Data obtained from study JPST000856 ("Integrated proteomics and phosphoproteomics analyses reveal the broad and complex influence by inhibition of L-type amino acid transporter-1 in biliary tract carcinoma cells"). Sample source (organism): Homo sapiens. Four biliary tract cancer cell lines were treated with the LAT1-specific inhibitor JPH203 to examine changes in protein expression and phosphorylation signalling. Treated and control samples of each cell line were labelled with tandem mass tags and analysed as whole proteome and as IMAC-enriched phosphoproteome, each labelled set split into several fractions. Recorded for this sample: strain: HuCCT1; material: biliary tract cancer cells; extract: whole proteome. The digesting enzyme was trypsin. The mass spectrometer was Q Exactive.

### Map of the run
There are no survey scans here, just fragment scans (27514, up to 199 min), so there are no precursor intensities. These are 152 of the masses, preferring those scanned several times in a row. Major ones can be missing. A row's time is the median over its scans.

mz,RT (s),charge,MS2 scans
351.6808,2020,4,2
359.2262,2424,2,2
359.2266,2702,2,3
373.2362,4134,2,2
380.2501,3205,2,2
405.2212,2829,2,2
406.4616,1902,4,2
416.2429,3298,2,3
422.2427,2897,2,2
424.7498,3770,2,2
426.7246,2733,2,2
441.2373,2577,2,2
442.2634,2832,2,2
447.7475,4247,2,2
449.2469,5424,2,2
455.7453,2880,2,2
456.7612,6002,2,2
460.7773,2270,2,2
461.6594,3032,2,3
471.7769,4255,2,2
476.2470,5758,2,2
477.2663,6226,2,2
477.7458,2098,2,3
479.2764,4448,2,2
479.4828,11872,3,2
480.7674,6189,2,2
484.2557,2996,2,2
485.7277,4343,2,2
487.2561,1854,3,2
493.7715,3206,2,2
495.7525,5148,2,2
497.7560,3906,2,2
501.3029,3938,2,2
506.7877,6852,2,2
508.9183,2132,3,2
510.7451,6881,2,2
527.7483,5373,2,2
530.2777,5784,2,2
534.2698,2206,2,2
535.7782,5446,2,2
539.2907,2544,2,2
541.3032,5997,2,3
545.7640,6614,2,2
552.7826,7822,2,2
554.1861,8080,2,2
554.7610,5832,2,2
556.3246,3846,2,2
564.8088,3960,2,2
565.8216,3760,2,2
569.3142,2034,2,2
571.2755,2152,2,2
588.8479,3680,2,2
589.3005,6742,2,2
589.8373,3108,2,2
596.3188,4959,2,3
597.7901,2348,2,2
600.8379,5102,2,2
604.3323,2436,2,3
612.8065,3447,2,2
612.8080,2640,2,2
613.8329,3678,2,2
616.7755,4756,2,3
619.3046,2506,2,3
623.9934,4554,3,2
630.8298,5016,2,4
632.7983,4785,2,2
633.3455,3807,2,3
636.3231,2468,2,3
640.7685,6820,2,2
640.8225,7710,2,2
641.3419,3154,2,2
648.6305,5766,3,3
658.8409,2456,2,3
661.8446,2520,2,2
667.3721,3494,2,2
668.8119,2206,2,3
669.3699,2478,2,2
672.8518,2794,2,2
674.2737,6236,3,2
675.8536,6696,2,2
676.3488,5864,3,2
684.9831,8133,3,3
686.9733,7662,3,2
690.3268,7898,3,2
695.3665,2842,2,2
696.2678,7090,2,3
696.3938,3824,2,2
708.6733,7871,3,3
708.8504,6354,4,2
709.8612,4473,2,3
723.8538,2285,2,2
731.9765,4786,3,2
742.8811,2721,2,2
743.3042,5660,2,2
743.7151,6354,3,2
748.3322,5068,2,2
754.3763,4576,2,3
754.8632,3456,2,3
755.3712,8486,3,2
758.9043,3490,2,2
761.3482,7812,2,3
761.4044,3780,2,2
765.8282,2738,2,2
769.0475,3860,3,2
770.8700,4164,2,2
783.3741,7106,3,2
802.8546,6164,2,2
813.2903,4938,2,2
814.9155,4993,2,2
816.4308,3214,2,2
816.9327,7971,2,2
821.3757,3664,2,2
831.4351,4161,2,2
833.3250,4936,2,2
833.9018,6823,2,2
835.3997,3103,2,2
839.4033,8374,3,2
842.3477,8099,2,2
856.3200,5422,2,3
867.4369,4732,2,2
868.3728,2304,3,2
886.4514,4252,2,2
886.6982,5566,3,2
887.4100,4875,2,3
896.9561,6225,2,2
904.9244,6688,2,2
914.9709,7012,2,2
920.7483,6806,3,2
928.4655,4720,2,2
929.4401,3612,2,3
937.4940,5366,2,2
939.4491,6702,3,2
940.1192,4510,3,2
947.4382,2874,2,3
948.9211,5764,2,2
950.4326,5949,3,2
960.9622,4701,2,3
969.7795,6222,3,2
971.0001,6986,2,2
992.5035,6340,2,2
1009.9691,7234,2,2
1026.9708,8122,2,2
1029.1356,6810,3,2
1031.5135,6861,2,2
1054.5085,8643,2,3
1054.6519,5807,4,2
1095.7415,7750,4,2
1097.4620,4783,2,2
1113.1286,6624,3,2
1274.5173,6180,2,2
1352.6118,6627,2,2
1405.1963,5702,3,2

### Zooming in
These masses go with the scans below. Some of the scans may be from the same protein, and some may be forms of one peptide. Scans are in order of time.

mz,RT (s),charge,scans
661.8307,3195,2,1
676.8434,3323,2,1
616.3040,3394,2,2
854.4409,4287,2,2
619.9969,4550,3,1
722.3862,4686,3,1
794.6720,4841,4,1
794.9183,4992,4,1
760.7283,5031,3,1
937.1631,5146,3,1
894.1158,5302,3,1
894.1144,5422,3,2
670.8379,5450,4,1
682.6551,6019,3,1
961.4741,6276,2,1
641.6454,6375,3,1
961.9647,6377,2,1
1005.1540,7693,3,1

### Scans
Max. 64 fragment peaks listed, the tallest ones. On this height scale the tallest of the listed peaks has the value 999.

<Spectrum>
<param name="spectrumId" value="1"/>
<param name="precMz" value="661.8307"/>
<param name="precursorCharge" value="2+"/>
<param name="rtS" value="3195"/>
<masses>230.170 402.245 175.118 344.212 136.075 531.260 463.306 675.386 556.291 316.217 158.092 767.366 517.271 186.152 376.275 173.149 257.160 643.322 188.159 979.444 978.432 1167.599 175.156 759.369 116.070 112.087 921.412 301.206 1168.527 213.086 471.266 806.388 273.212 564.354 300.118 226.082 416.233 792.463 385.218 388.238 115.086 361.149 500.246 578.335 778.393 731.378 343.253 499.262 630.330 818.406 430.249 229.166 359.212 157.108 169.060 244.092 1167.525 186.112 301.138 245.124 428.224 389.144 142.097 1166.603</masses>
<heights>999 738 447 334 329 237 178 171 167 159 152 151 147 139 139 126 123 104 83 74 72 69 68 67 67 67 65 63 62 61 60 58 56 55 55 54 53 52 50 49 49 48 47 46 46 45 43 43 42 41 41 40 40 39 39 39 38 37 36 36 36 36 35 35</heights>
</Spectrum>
Match: [TMT6plex]-NPDSYN[Deamidated]GAVR
Conf.: very high, 99%
Not ruled out: none in contention
Peak annotations:
175.12 → y1
402.25 → y4
517.27 → y5
767.37 → y7
979.44 → y9
344.21 → b1
556.29 → b3
643.32 → b4
806.39 → b5
921.41 → b6
978.43 → b7
157.11 → y1-H2O
158.09 → y1-NH3
257.16 → y2-NH3
385.22 → y4-NH3
500.25 → y5-NH3
316.22 → a1
778.39 → a5
213.09 → int(PD)
244.09 → int(N[Deamidated]GA)
300.12 → int(PDS)
112.09 → immonium R-NH3
136.08 → immonium Y
230.17 → intact tag

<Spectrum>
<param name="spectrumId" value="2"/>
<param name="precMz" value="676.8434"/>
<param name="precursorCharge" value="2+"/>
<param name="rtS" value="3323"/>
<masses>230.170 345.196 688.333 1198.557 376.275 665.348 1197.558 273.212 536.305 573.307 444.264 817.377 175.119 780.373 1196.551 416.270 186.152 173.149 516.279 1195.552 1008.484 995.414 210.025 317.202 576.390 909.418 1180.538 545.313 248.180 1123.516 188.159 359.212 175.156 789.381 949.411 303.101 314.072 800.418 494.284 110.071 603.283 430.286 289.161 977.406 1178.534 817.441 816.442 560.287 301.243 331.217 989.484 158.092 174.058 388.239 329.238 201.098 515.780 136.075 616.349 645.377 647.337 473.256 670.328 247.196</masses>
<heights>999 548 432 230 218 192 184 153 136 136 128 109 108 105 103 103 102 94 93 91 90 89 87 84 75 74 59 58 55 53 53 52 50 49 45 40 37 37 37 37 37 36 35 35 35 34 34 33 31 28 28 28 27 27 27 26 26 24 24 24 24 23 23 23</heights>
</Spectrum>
Match: [TMT6plex]-DVQ[Deamidated]DEC[Carbamidomethyl]K[TMT6plex]
Conf.: very high, 99%
Not ruled out: none in contention
Peak annotations:
376.28 → y1
536.31 → y2
665.35 → y3
780.37 → y4
909.42 → y5
1008.48 → y6
345.20 → b1
444.26 → b2
573.31 → b3
688.33 → b4
817.38 → b5
977.41 → b6
647.34 → y3-H2O
670.33 → b4-H2O
317.20 → a1
416.27 → a2
545.31 → a3
789.38 → a5
949.41 → a6
230.17 → intact tag

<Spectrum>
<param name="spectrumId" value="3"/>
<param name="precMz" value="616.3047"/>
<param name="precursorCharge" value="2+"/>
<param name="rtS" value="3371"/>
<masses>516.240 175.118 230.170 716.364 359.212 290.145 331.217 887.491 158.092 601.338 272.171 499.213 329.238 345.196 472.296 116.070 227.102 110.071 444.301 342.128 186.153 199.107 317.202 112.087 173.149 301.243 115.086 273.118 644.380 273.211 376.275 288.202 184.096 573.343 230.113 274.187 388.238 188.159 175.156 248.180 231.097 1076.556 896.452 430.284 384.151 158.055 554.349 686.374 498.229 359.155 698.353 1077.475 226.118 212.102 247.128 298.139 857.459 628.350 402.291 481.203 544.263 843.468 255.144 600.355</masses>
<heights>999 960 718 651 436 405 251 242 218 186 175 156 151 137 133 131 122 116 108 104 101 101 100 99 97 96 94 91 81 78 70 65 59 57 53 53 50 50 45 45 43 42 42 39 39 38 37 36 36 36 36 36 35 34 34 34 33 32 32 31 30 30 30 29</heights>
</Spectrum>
Match: [TMT6plex]-EIEDPEDR
Conf.: very high, 99%
Not ruled out: none in contention
Peak annotations:
175.12 → y1
290.15 → y2
516.24 → y4
359.21 → b1
472.30 → b2
601.34 → b3
716.36 → b4
158.09 → y1-NH3
273.12 → y2-NH3
498.23 → y4-H2O
499.21 → y4-NH3
698.35 → b4-H2O
331.22 → a1
444.30 → a2
573.34 → a3
199.11 → int(PE-CO)
227.10 → int(PE)
342.13 → int(EDP)
112.09 → immonium R-NH3
230.17 → intact tag

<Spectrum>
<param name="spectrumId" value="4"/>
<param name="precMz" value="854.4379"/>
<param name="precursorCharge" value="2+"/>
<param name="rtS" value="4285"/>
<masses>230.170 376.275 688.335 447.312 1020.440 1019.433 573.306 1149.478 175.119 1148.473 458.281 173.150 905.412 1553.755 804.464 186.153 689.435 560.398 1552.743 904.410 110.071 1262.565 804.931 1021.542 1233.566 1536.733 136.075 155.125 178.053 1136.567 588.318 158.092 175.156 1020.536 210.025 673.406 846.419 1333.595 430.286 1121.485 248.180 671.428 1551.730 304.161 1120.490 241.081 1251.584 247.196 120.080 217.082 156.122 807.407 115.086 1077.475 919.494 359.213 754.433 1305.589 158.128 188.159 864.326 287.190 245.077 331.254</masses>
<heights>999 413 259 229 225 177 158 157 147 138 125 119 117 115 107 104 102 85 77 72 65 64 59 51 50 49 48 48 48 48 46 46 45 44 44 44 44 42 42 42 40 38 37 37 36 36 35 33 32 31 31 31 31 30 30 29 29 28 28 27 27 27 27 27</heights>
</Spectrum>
Match: [TMT6plex]-K[Succinyl]DDTDDEIAK[TMT6plex]
Conf.: high, 90%
Not ruled out: none in contention
Peak annotations:
376.28 → y1
447.31 → y2
560.40 → y3
689.44 → y4
804.46 → y5
919.49 → y6
1020.54 → y7
458.28 → b1
573.31 → b2
688.34 → b3
904.41 → b5
1019.43 → b6
1148.47 → b7
671.43 → y4-H2O
1233.57 → y9-NH3
430.29 → a1
1120.49 → a7
230.17 → intact tag
1020.44 → b6 iso1
1021.54 → y7 iso1
1121.49 → a7 iso1
1149.48 → b7 iso1

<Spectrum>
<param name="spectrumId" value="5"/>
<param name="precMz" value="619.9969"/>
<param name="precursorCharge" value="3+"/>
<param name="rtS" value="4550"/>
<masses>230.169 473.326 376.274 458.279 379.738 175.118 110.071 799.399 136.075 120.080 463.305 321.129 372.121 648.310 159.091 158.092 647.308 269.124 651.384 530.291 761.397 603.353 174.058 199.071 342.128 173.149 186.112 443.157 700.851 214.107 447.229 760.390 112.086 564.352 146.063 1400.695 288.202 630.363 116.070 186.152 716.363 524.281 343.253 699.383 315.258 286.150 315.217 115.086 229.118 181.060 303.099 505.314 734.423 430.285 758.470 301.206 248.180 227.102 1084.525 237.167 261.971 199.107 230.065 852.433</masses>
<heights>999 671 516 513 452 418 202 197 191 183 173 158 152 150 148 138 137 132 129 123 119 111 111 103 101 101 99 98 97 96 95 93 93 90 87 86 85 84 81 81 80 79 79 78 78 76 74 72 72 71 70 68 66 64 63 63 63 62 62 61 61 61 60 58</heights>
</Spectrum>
Match: [TMT6plex]-K[Succinyl]PEDWDERPK[TMT6plex]
Conf.: high, 90%
Not ruled out: none in contention
Peak annotations:
376.27 → y1
473.33 → y2
237.17 → y2++
315.22 → y3++
758.47 → y4
379.74 → y4++
530.29 → y6++
1400.70 → y9
700.85 → y9++
458.28 → b1
799.40 → b4
430.29 → a1
342.13 → int(PED)
112.09 → immonium R-NH3
159.09 → immonium W
230.17 → intact tag

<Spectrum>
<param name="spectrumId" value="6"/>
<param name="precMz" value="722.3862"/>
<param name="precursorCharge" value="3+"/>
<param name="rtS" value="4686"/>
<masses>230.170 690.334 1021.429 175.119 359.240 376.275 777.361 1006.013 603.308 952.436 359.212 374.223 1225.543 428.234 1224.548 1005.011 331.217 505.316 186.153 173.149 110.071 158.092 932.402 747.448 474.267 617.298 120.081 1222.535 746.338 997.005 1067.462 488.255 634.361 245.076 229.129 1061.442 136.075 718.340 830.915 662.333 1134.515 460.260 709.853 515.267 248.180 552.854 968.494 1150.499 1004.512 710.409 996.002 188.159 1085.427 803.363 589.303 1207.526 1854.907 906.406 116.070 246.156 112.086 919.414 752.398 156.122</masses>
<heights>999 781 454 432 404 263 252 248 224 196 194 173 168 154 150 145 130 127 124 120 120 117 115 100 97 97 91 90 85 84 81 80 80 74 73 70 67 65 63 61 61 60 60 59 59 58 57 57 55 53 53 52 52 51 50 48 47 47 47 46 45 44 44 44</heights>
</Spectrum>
Match: [TMT6plex]-EEEEGEEK[TMT6plex]LEEK[TMT6plex]
Conf.: very high, 99%
Not ruled out: none in contention
Peak annotations:
376.28 → y1
505.32 → y2
634.36 → y3
747.45 → y4
374.22 → y4++
552.85 → y5++
710.41 → y8++
359.21 → b1
488.26 → b2
617.30 → b3
746.34 → b4
803.36 → b5
932.40 → b6
1061.44 → b7
709.85 → b8++
830.92 → b10++
331.22 → a1
460.26 → a2
589.30 → a3
718.34 → a4
230.17 → intact tag

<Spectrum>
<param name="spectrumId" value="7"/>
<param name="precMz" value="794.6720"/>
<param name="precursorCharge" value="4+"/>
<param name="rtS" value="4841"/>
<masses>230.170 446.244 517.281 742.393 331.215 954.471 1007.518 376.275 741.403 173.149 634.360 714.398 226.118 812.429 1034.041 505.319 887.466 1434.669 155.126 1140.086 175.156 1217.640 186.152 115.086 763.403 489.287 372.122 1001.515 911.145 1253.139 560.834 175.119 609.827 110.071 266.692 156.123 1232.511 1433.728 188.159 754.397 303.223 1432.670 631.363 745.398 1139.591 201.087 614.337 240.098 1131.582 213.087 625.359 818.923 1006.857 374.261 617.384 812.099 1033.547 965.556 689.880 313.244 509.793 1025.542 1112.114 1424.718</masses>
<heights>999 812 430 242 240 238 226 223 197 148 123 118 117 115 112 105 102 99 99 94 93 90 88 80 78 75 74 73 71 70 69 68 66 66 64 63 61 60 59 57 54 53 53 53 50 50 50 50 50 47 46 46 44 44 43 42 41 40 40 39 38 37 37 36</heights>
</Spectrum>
Match: [TMT6plex]-TDAPQPDVK[TMT6plex]EEEEEK[TMT6plex]EEEK[TMT6plex]
Conf.: very high, 99%
Not ruled out: none in contention
Peak annotations:
376.28 → y1
505.32 → y2
634.36 → y3
763.40 → y4
560.83 → y5++
625.36 → y6++
689.88 → y7++
754.40 → y8++
818.92 → y9++
741.40 → y12+++
1217.64 → y14++
812.10 → y14+++
331.22 → b1
446.24 → b2
517.28 → b3
614.34 → b4
742.39 → b5
954.47 → b7
745.40 → y4-H2O
303.22 → a1
489.29 → a3
714.40 → a5
213.09 → int(PD)
226.12 → int(PQ)
230.17 → intact tag
812.43 → y14+++ iso1

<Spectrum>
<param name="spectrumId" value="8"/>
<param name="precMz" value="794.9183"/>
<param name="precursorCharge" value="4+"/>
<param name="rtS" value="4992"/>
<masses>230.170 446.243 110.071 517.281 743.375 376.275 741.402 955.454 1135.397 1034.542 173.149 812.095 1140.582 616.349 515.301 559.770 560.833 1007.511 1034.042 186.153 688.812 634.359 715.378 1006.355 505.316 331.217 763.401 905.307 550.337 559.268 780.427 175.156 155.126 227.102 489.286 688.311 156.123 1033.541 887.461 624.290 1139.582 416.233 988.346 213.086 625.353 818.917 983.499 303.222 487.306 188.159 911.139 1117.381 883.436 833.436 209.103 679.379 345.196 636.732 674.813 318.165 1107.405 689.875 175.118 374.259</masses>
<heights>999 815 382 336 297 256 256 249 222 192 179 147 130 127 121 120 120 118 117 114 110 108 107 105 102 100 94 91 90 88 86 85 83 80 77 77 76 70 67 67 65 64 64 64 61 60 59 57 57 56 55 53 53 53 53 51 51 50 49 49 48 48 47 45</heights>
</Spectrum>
Relative to scan 7, the neutral mass is about 0.99 Da heavier. Recurring here: that scan's y3, y4, y5++, y6++, y7++, y9++, y12+++ and y14+++. Shifted by that mass: scan 7's b5 to 743.38, b7 to 955.45.
Match: [TMT6plex]-TDAPQ[Deamidated]PDVK[TMT6plex]EEEEEK[TMT6plex]EEEK[TMT6plex]
Conf.: very high, 98%
Not ruled out: none in contention
Peak annotations:
376.28 → y1
505.32 → y2
634.36 → y3
763.40 → y4
560.83 → y5++
625.35 → y6++
689.88 → y7++
818.92 → y9++
883.44 → y10++
741.40 → y12+++
812.10 → y14+++
887.46 → y16+++
911.14 → y17+++
331.22 → b1
446.24 → b2
517.28 → b3
743.38 → b5
955.45 → b7
487.31 → y2-H2O
616.35 → y3-H2O
303.22 → a1
489.29 → a3
715.38 → a5
213.09 → int(PD)
227.10 → int(PQ[Deamidated])
230.17 → intact tag

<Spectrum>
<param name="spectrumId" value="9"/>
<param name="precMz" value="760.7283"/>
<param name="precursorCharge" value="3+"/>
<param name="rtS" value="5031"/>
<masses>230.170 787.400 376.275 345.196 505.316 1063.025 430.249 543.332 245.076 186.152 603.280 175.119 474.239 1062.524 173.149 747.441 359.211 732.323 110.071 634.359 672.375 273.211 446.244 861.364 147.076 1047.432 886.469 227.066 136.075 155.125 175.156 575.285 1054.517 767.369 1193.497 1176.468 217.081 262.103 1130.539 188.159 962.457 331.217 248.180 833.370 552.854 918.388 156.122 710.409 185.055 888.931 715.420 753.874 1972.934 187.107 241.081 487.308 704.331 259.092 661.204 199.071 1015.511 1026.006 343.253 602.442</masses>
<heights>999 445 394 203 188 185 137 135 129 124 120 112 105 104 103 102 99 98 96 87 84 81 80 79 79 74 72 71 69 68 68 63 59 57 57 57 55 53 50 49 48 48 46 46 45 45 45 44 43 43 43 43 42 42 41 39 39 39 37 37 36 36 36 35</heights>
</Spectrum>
Against scan 6, this peptide measures about 115.03 Da heavier. Shared peaks include scan 6's y1, y2, y3, y4, y5++ and y8++. Moved by the same mass: scan 6's b1 to 474.24 (b2 here), b2 to 603.28 (b3 here), b3 to 732.32 (b4 here), b4 to 861.36 (b5 here), b5 to 918.39 (b6 here).
Match: [TMT6plex]-DEEEEGEEK[TMT6plex]LEEK[TMT6plex]
Conf.: very high, 99%
Not ruled out: none in contention
Peak annotations:
376.28 → y1
505.32 → y2
634.36 → y3
747.44 → y4
552.85 → y5++
710.41 → y8++
345.20 → b1
474.24 → b2
603.28 → b3
732.32 → b4
861.36 → b5
918.39 → b6
1047.43 → b7
1176.47 → b8
767.37 → b9++
487.31 → y2-H2O
446.24 → a2
575.29 → a3
704.33 → a4
833.37 → a5
230.17 → intact tag

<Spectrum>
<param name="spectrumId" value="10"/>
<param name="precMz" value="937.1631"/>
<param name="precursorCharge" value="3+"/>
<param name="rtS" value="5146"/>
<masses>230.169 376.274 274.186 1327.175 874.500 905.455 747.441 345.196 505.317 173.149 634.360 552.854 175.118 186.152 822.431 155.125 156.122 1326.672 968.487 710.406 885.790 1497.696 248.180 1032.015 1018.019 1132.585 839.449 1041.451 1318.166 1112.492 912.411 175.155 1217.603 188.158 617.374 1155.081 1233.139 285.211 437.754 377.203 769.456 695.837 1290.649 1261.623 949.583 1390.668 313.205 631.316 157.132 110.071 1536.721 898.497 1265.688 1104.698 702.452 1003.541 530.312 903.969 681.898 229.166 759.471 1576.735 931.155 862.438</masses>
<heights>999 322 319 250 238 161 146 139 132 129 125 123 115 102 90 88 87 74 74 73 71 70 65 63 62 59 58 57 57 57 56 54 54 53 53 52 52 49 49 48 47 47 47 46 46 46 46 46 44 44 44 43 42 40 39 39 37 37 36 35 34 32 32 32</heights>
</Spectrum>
Compared with scan 9, this peptide measures about 529.30 Da heavier. Shared peaks include scan 9's b1, y1, y2, y3, y4, y5++ and y8++. Shifted by that mass: that scan's b2 to 1003.54 (b5 here), b3 to 1132.59 (b6 here), b4 to 1261.62 (b7 here), b5 to 1390.67 (b8 here), b7 to 1576.74 (b10 here).
Match: [TMT6plex]-DK[TMT6plex]GDEEEEGEEK[TMT6plex]LEEK[TMT6plex]
Conf.: very high, 99%
Not ruled out: none in contention
Peak annotations:
376.27 → y1
505.32 → y2
634.36 → y3
747.44 → y4
1104.70 → y5
552.85 → y5++
617.37 → y6++
681.90 → y7++
710.41 → y8++
839.45 → y10++
903.97 → y11++
968.49 → y12++
1233.14 → y15++
822.43 → y15+++
345.20 → b1
702.45 → b2
759.47 → b3
874.50 → b4
437.75 → b4++
1003.54 → b5
1132.59 → b6
1261.62 → b7
631.32 → b7++
1390.67 → b8
695.84 → b8++
1576.74 → b10
1032.02 → b12++
1217.60 → b15++
931.16 → prec-H2O+++
530.31 → int(K[TMT6plex]GD)
230.17 → intact tag

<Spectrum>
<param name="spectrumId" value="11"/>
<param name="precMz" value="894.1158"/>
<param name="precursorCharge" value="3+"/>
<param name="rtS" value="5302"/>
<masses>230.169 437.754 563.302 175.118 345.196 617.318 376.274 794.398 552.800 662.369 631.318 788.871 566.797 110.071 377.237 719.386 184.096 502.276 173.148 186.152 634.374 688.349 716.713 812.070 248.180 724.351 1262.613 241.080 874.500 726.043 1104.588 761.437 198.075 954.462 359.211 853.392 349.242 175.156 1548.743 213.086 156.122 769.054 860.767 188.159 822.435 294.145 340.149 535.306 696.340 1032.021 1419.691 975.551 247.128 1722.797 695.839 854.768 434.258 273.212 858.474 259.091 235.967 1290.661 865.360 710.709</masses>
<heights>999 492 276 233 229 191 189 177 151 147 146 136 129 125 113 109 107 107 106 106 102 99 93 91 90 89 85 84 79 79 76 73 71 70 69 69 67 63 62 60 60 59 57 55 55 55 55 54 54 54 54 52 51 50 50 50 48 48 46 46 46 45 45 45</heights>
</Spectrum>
Against scan 10, the neutral mass is about 129.14 Da lighter. The peaks in common include that scan's b1, b4, b4++, b7++, b8++ and y1. Shifted by that mass, divided by the ion's charge: that scan's y5 to 975.55, y6++ to 552.80, y7++ to 617.32.
Match: [TMT6plex]-DK[TMT6plex]GDEEEEGEEK[Succinyl]LEEK[TMT6plex]
Conf.: moderate, 80%
Not ruled out: none in contention
Peak annotations:
376.27 → y1
975.55 → y5
1104.59 → y6
552.80 → y6++
617.32 → y7++
1290.66 → y8
1419.69 → y9
1548.74 → y10
345.20 → b1
874.50 → b4
437.75 → b4++
502.28 → b5++
566.80 → b6++
631.32 → b7++
695.84 → b8++
724.35 → b9++
788.87 → b10++
853.39 → b11++
230.17 → intact tag
696.34 → b8++ iso1

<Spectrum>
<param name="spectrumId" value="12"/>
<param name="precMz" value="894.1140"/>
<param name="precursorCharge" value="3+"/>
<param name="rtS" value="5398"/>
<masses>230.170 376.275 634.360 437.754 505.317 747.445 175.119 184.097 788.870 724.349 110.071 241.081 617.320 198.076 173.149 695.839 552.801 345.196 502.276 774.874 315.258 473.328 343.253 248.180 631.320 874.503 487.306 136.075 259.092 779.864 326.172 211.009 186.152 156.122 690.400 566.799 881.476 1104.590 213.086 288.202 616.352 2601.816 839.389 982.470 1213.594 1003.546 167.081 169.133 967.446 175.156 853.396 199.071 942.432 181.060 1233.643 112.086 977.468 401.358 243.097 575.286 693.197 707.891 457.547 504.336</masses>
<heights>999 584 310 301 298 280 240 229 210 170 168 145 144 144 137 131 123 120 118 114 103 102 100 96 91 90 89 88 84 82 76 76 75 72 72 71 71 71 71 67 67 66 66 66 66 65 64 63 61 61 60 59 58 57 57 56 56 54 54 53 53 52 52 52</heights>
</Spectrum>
Relative to scan 10, this peptide measures about 129.15 Da lighter. Recurring here: scan 10's b4++, b5, b7++, b8++, y1, y2, y3 and y4. Shifted by that mass, divided by the ion's charge: scan 10's b12++ to 967.45, y6++ to 552.80, y7++ to 617.32, y10++ to 774.87, y11++ to 839.39.
Match: [TMT6plex]-DK[TMT6plex]GDEEEEGEEK[Succinyl]LEEK[TMT6plex]
Conf.: high, 90%
Not ruled out: none in contention
Peak annotations:
376.28 → y1
505.32 → y2
634.36 → y3
747.45 → y4
1104.59 → y6
552.80 → y6++
1233.64 → y7
617.32 → y7++
774.87 → y10++
839.39 → y11++
345.20 → b1
874.50 → b4
437.75 → b4++
1003.55 → b5
502.28 → b5++
566.80 → b6++
631.32 → b7++
695.84 → b8++
724.35 → b9++
788.87 → b10++
853.40 → b11++
967.45 → b12++
487.31 → y2-H2O
616.35 → y3-H2O
779.86 → b10-H2O++
241.08 → int(EE-H2O)
259.09 → int(EE)
230.17 → intact tag

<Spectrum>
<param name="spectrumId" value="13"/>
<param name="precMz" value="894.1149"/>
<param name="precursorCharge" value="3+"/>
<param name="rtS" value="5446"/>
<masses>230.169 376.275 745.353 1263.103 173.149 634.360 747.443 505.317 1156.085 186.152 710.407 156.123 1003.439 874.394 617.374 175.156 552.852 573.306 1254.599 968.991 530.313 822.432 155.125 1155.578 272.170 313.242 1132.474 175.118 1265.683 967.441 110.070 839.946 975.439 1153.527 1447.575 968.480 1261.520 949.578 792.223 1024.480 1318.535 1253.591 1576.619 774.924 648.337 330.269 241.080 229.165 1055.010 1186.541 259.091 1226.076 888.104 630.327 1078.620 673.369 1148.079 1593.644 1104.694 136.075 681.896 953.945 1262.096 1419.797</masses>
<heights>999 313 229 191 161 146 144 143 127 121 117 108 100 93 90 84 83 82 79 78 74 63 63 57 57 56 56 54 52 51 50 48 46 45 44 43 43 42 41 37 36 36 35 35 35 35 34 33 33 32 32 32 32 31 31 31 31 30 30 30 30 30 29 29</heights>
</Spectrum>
Same precursor as scan 12. A modification may sit on another residue here, which would move the fragments between the two sites. Shared peaks include that scan's b12++, y1, y2, y3 and y4.
Match: [TMT6plex]-DK[Succinyl]GDEEEEGEEK[TMT6plex]LEEK[TMT6plex]
Conf.: high, 90%
Not ruled out: none in contention
Peak annotations:
376.28 → y1
505.32 → y2
634.36 → y3
747.44 → y4
1104.69 → y5
552.85 → y5++
617.37 → y6++
681.90 → y7++
1419.80 → y8
710.41 → y8++
774.92 → y9++
968.48 → y12++
573.31 → b2
630.33 → b3
745.35 → b4
874.39 → b5
1003.44 → b6
1132.47 → b7
1261.52 → b8
1318.54 → b9
1447.58 → b10
1576.62 → b11
967.44 → b12++
673.37 → y7-NH3++
975.44 → a6
888.10 → prec-H2O+++
230.17 → intact tag

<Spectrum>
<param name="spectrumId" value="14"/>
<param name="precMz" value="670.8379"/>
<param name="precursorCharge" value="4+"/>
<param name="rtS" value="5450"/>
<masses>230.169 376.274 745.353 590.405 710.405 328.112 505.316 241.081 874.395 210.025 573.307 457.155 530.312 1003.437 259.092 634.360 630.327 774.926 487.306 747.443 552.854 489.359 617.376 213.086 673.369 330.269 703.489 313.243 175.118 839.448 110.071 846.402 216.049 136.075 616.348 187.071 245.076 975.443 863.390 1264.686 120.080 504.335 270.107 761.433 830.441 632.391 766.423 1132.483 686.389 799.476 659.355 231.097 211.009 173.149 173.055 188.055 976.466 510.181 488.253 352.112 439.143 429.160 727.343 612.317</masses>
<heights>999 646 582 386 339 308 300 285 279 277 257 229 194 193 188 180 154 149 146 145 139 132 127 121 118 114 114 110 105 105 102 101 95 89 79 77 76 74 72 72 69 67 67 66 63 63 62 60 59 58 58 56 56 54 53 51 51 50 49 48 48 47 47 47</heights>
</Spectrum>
Same neutral mass as scan 13, in a different charge state and at about the same time. Recurring here: that scan's y1, y2, y3, y4, y5++, y6++, y8++ and y9++.
Match: [TMT6plex]-DK[Succinyl]GDEEEEGEEK[TMT6plex]LEEK[TMT6plex]
Conf.: high, 90%
Not ruled out: none in contention
Peak annotations:
376.27 → y1
505.32 → y2
634.36 → y3
747.44 → y4
552.85 → y5++
617.38 → y6++
710.41 → y8++
774.93 → y9++
839.45 → y10++
573.31 → b2
630.33 → b3
745.35 → b4
874.40 → b5
1003.44 → b6
1132.48 → b7
487.31 → y2-H2O
616.35 → y3-H2O
830.44 → y10-H2O++
612.32 → b3-H2O
727.34 → b4-H2O
846.40 → a5
975.44 → a6
173.06 → int(GD)
187.07 → int(EG)
231.10 → int(EE-CO)
241.08 → int(EE-H2O)
245.08 → int(DE)
259.09 → int(EE)
673.37 → int(GEEK[TMT6plex])
230.17 → intact tag

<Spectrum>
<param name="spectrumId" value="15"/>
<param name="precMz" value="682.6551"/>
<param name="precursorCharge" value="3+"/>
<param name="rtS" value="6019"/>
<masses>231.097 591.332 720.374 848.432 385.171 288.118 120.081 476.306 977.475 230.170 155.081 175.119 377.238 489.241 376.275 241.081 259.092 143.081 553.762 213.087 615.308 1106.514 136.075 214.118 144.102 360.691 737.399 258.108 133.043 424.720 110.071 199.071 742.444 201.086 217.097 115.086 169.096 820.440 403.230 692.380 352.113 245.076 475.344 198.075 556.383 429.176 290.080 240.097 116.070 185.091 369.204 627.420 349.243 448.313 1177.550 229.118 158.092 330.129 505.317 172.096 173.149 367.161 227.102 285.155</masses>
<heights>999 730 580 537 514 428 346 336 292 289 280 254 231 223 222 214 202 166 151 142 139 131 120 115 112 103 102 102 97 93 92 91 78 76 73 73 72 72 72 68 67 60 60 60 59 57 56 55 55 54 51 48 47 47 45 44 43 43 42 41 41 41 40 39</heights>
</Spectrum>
Match: [TMT6plex]-FVDEQEEAAAAAAEPGPD
Conf.: very high, 99%
Not ruled out: none in contention
Peak annotations:
231.10 → y2
288.12 → y3
385.17 → y4
377.24 → b1
476.31 → b2
591.33 → b3
720.37 → b4
848.43 → b5
977.48 → b6
1106.51 → b7
1177.55 → b8
213.09 → y2-H2O
367.16 → y4-H2O
349.24 → a1
448.31 → a2
692.38 → a4
820.44 → a5
115.09 → int(AA-CO)
143.08 → int(AA)
155.08 → int(PG)
201.09 → int(EA)
214.12 → int(AAA)
227.10 → int(EP)
240.10 → int(EQ-H2O)
241.08 → int(EE-H2O)
245.08 → int(DE)
258.11 → int(EQ)
259.09 → int(EE)
285.16 → int(AAAA)
330.13 → int(EEA)
120.08 → immonium F
230.17 → intact tag

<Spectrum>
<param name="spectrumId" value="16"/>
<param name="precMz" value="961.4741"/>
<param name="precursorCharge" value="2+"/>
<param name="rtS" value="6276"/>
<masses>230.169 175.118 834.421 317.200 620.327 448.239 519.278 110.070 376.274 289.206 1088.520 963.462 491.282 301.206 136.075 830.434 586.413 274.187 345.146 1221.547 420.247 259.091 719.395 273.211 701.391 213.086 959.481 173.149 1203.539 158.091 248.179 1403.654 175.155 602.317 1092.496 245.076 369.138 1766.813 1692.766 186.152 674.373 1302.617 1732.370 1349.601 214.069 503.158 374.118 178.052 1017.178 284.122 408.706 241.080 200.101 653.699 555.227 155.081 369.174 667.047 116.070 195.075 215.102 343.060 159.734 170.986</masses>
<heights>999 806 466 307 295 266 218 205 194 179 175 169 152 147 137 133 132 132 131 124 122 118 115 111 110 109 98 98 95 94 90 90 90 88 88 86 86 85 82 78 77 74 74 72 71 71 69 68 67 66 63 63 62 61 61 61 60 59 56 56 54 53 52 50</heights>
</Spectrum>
Match: [TMT6plex]-SMATVDEEEQAVLDR
Conf.: very high, 99%
Not ruled out: none in contention
Peak annotations:
175.12 → y1
701.39 → y6
830.43 → y7
959.48 → y8
1088.52 → y9
1203.54 → y10
1302.62 → y11
1403.65 → y12
317.20 → b1
448.24 → b2
519.28 → b3
620.33 → b4
719.40 → b5
834.42 → b6
963.46 → b7
1092.50 → b8
1221.55 → b9
1349.60 → b10
158.09 → y1-NH3
602.32 → b4-H2O
289.21 → a1
420.25 → a2
491.28 → a3
200.10 → int(QA)
215.10 → int(VD)
241.08 → int(EE-H2O)
245.08 → int(DE)
259.09 → int(EE)
374.12 → int(DEE)
503.16 → int(DEEE)
230.17 → intact tag

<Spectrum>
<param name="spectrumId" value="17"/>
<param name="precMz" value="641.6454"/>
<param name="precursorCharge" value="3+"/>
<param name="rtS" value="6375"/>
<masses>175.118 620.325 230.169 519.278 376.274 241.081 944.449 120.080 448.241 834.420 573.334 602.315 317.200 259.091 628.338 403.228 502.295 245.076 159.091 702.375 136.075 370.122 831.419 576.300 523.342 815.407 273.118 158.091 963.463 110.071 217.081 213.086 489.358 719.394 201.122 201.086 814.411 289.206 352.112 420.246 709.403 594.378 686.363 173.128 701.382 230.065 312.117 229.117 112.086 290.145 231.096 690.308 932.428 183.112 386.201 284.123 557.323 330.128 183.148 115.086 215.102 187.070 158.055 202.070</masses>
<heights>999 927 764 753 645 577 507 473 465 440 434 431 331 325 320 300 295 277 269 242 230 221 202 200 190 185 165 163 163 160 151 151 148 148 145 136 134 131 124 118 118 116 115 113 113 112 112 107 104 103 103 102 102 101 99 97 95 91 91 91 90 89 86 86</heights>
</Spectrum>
Against scan 16, the neutral mass is about 0.98 Da heavier. Recurring here: that scan's b1, b2, b3, b4, b5, b6, b7 and y1. Moved by the same mass: that scan's y6 to 702.38, y7 to 831.42.
Match: [TMT6plex]-SMATVDEEEQ[Deamidated]AVLDR
Conf.: very high, 99%
Not ruled out: none in contention
Peak annotations:
175.12 → y1
290.15 → y2
403.23 → y3
502.30 → y4
573.33 → y5
702.38 → y6
831.42 → y7
317.20 → b1
448.24 → b2
519.28 → b3
620.33 → b4
719.39 → b5
834.42 → b6
963.46 → b7
158.09 → y1-NH3
273.12 → y2-NH3
386.20 → y3-NH3
602.32 → b4-H2O
701.38 → b5-H2O
289.21 → a1
420.25 → a2
173.13 → int(TV-CO)
183.11 → int(TV-H2O)
201.09 → int(Q[Deamidated]A)
201.12 → int(TV)
215.10 → int(VD)
217.08 → int(DE-CO)
229.12 → int(LD)
231.10 → int(EE-CO)
241.08 → int(EE-H2O)
245.08 → int(DE)
259.09 → int(EE)
312.12 → int(EQ[Deamidated]A-H2O)
330.13 → int(EQ[Deamidated]A)
112.09 → immonium R-NH3
230.17 → intact tag

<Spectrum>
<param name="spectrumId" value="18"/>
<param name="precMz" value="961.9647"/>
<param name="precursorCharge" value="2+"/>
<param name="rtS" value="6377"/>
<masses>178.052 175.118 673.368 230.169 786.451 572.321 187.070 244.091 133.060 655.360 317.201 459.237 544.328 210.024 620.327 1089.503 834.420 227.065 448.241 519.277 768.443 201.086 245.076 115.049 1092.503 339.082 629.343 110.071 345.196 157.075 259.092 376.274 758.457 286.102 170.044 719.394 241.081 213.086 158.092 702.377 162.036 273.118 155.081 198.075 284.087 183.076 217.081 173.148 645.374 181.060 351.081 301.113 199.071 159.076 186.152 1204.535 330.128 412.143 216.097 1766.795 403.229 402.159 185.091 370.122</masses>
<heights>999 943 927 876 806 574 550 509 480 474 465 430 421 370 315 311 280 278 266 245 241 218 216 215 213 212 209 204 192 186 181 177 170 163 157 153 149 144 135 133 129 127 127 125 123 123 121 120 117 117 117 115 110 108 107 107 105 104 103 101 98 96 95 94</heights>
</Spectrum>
The same neutral mass as scan 17, at another charge and at about the same time. The peaks in common include that scan's b2, b3, b4, b5, b6, y1, y3 and y6.
Match: [TMT6plex]-SMATVDEEEQ[Deamidated]AVLDR
Conf.: high, 95%
Not ruled out: none in contention
Peak annotations:
175.12 → y1
403.23 → y3
702.38 → y6
1089.50 → y9
1204.54 → y10
317.20 → b1
448.24 → b2
519.28 → b3
620.33 → b4
719.39 → b5
834.42 → b6
1092.50 → b8
158.09 → y1-NH3
273.12 → y2-NH3
330.13 → int(EQ[Deamidated]A)
230.17 → intact tag

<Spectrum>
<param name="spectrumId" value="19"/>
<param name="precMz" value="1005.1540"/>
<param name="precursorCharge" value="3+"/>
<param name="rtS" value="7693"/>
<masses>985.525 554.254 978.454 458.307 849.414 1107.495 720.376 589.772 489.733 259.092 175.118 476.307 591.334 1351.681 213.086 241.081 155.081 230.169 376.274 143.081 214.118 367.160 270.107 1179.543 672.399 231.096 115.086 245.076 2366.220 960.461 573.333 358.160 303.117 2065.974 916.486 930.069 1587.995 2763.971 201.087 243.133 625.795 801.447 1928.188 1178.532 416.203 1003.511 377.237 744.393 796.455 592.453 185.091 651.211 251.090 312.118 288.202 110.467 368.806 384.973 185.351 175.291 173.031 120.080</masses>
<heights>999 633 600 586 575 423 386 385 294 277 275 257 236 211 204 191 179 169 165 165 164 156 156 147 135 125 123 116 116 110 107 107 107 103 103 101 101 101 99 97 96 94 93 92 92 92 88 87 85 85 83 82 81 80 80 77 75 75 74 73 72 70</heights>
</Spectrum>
Compared with scan 15, this peptide measures about 967.50 Da heavier. Recurring here: that scan's b1, b2, b3 and b4.
Match: [TMT6plex]-FVDEQ[Deamidated]EEAAAAAAEPGPDPSEVDGLLR
Conf.: very high, 99%
Not ruled out: none in contention
Peak annotations:
175.12 → y1
288.20 → y2
458.31 → y4
573.33 → y5
672.40 → y6
801.45 → y7
985.53 → y9
1351.68 → y13
377.24 → b1
476.31 → b2
591.33 → b3
720.38 → b4
849.41 → b5
978.45 → b6
1107.50 → b7
1178.53 → b8
115.09 → int(AA-CO)
143.08 → int(AA)
155.08 → int(PG)
185.09 → int(PS)
201.09 → int(EA)
213.09 → int(PD)
214.12 → int(AAA)
231.10 → int(EQ[Deamidated]-CO)
241.08 → int(EQ[Deamidated]-H2O)
245.08 → int(DE)
259.09 → int(EQ[Deamidated])
270.11 → int(GPD)
367.16 → int(PGPD)
120.08 → immonium F
230.17 → intact tag

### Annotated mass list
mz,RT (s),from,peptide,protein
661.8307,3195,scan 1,[TMT6plex]-NPDSYN[Deamidated]GAVR,NUDCD3
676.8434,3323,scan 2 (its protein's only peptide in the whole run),[TMT6plex]-DVQ[Deamidated]DEC[Carbamidomethyl]K[TMT6plex],FAHD1 (rests on one peptide)
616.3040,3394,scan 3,[TMT6plex]-EIEDPEDR,CANX
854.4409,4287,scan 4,[TMT6plex]-K[Succinyl]DDTDDEIAK[TMT6plex],CANX
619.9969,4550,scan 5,[TMT6plex]-K[Succinyl]PEDWDERPK[TMT6plex],CANX
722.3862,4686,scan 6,[TMT6plex]-EEEEGEEK[TMT6plex]LEEK[TMT6plex],CANX
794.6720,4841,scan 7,[TMT6plex]-TDAPQPDVK[TMT6plex]EEEEEK[TMT6plex]EEEK[TMT6plex],CANX
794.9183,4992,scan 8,[TMT6plex]-TDAPQ[Deamidated]PDVK[TMT6plex]EEEEEK[TMT6plex]EEEK[TMT6plex],CANX
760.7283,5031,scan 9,[TMT6plex]-DEEEEGEEK[TMT6plex]LEEK[TMT6plex],CANX
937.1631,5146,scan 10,[TMT6plex]-DK[TMT6plex]GDEEEEGEEK[TMT6plex]LEEK[TMT6plex],CANX
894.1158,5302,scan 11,[TMT6plex]-DK[TMT6plex]GDEEEEGEEK[Succinyl]LEEK[TMT6plex] (uncertain),"CANX, if the peptide is right"
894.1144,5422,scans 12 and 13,[TMT6plex]-DK[Succinyl]GDEEEEGEEK[TMT6plex]LEEK[TMT6plex],CANX
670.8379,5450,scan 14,[TMT6plex]-DK[Succinyl]GDEEEEGEEK[TMT6plex]LEEK[TMT6plex],CANX
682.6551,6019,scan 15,[TMT6plex]-FVDEQEEAAAAAAEPGPD,ARPC5L
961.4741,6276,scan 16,[TMT6plex]-SMATVDEEEQAVLDR,NUDCD3
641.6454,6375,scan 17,[TMT6plex]-SMATVDEEEQ[Deamidated]AVLDR,NUDCD3
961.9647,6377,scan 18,[TMT6plex]-SMATVDEEEQ[Deamidated]AVLDR,NUDCD3
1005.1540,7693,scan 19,[TMT6plex]-FVDEQ[Deamidated]EEAAAAAAEPGPDPSEVDGLLR,ARPC5L

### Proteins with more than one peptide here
- Scans 1, 16, 17 and 18: 2 peptides of NudC domain-containing protein 3 (NUDCD3, Q8IVD9). These scans cover residues 178-187 and 293-307 of its 361 residues.
- Scans 3, 4, 5, 6, 7, 8, 9, 10, 12, 13 and 14: 7 peptides of Calnexin (CANX, P27824). These scans cover residues 90-99, 275-292 and 517-551 of its 592 residues. Scan 11 may belong here too.
- Scans 15 and 19: 2 peptides of Actin-related protein 2/3 complex subunit 5-like protein (ARPC5L, Q9BPX5). These scans cover residues 23-49 of its 153 residues.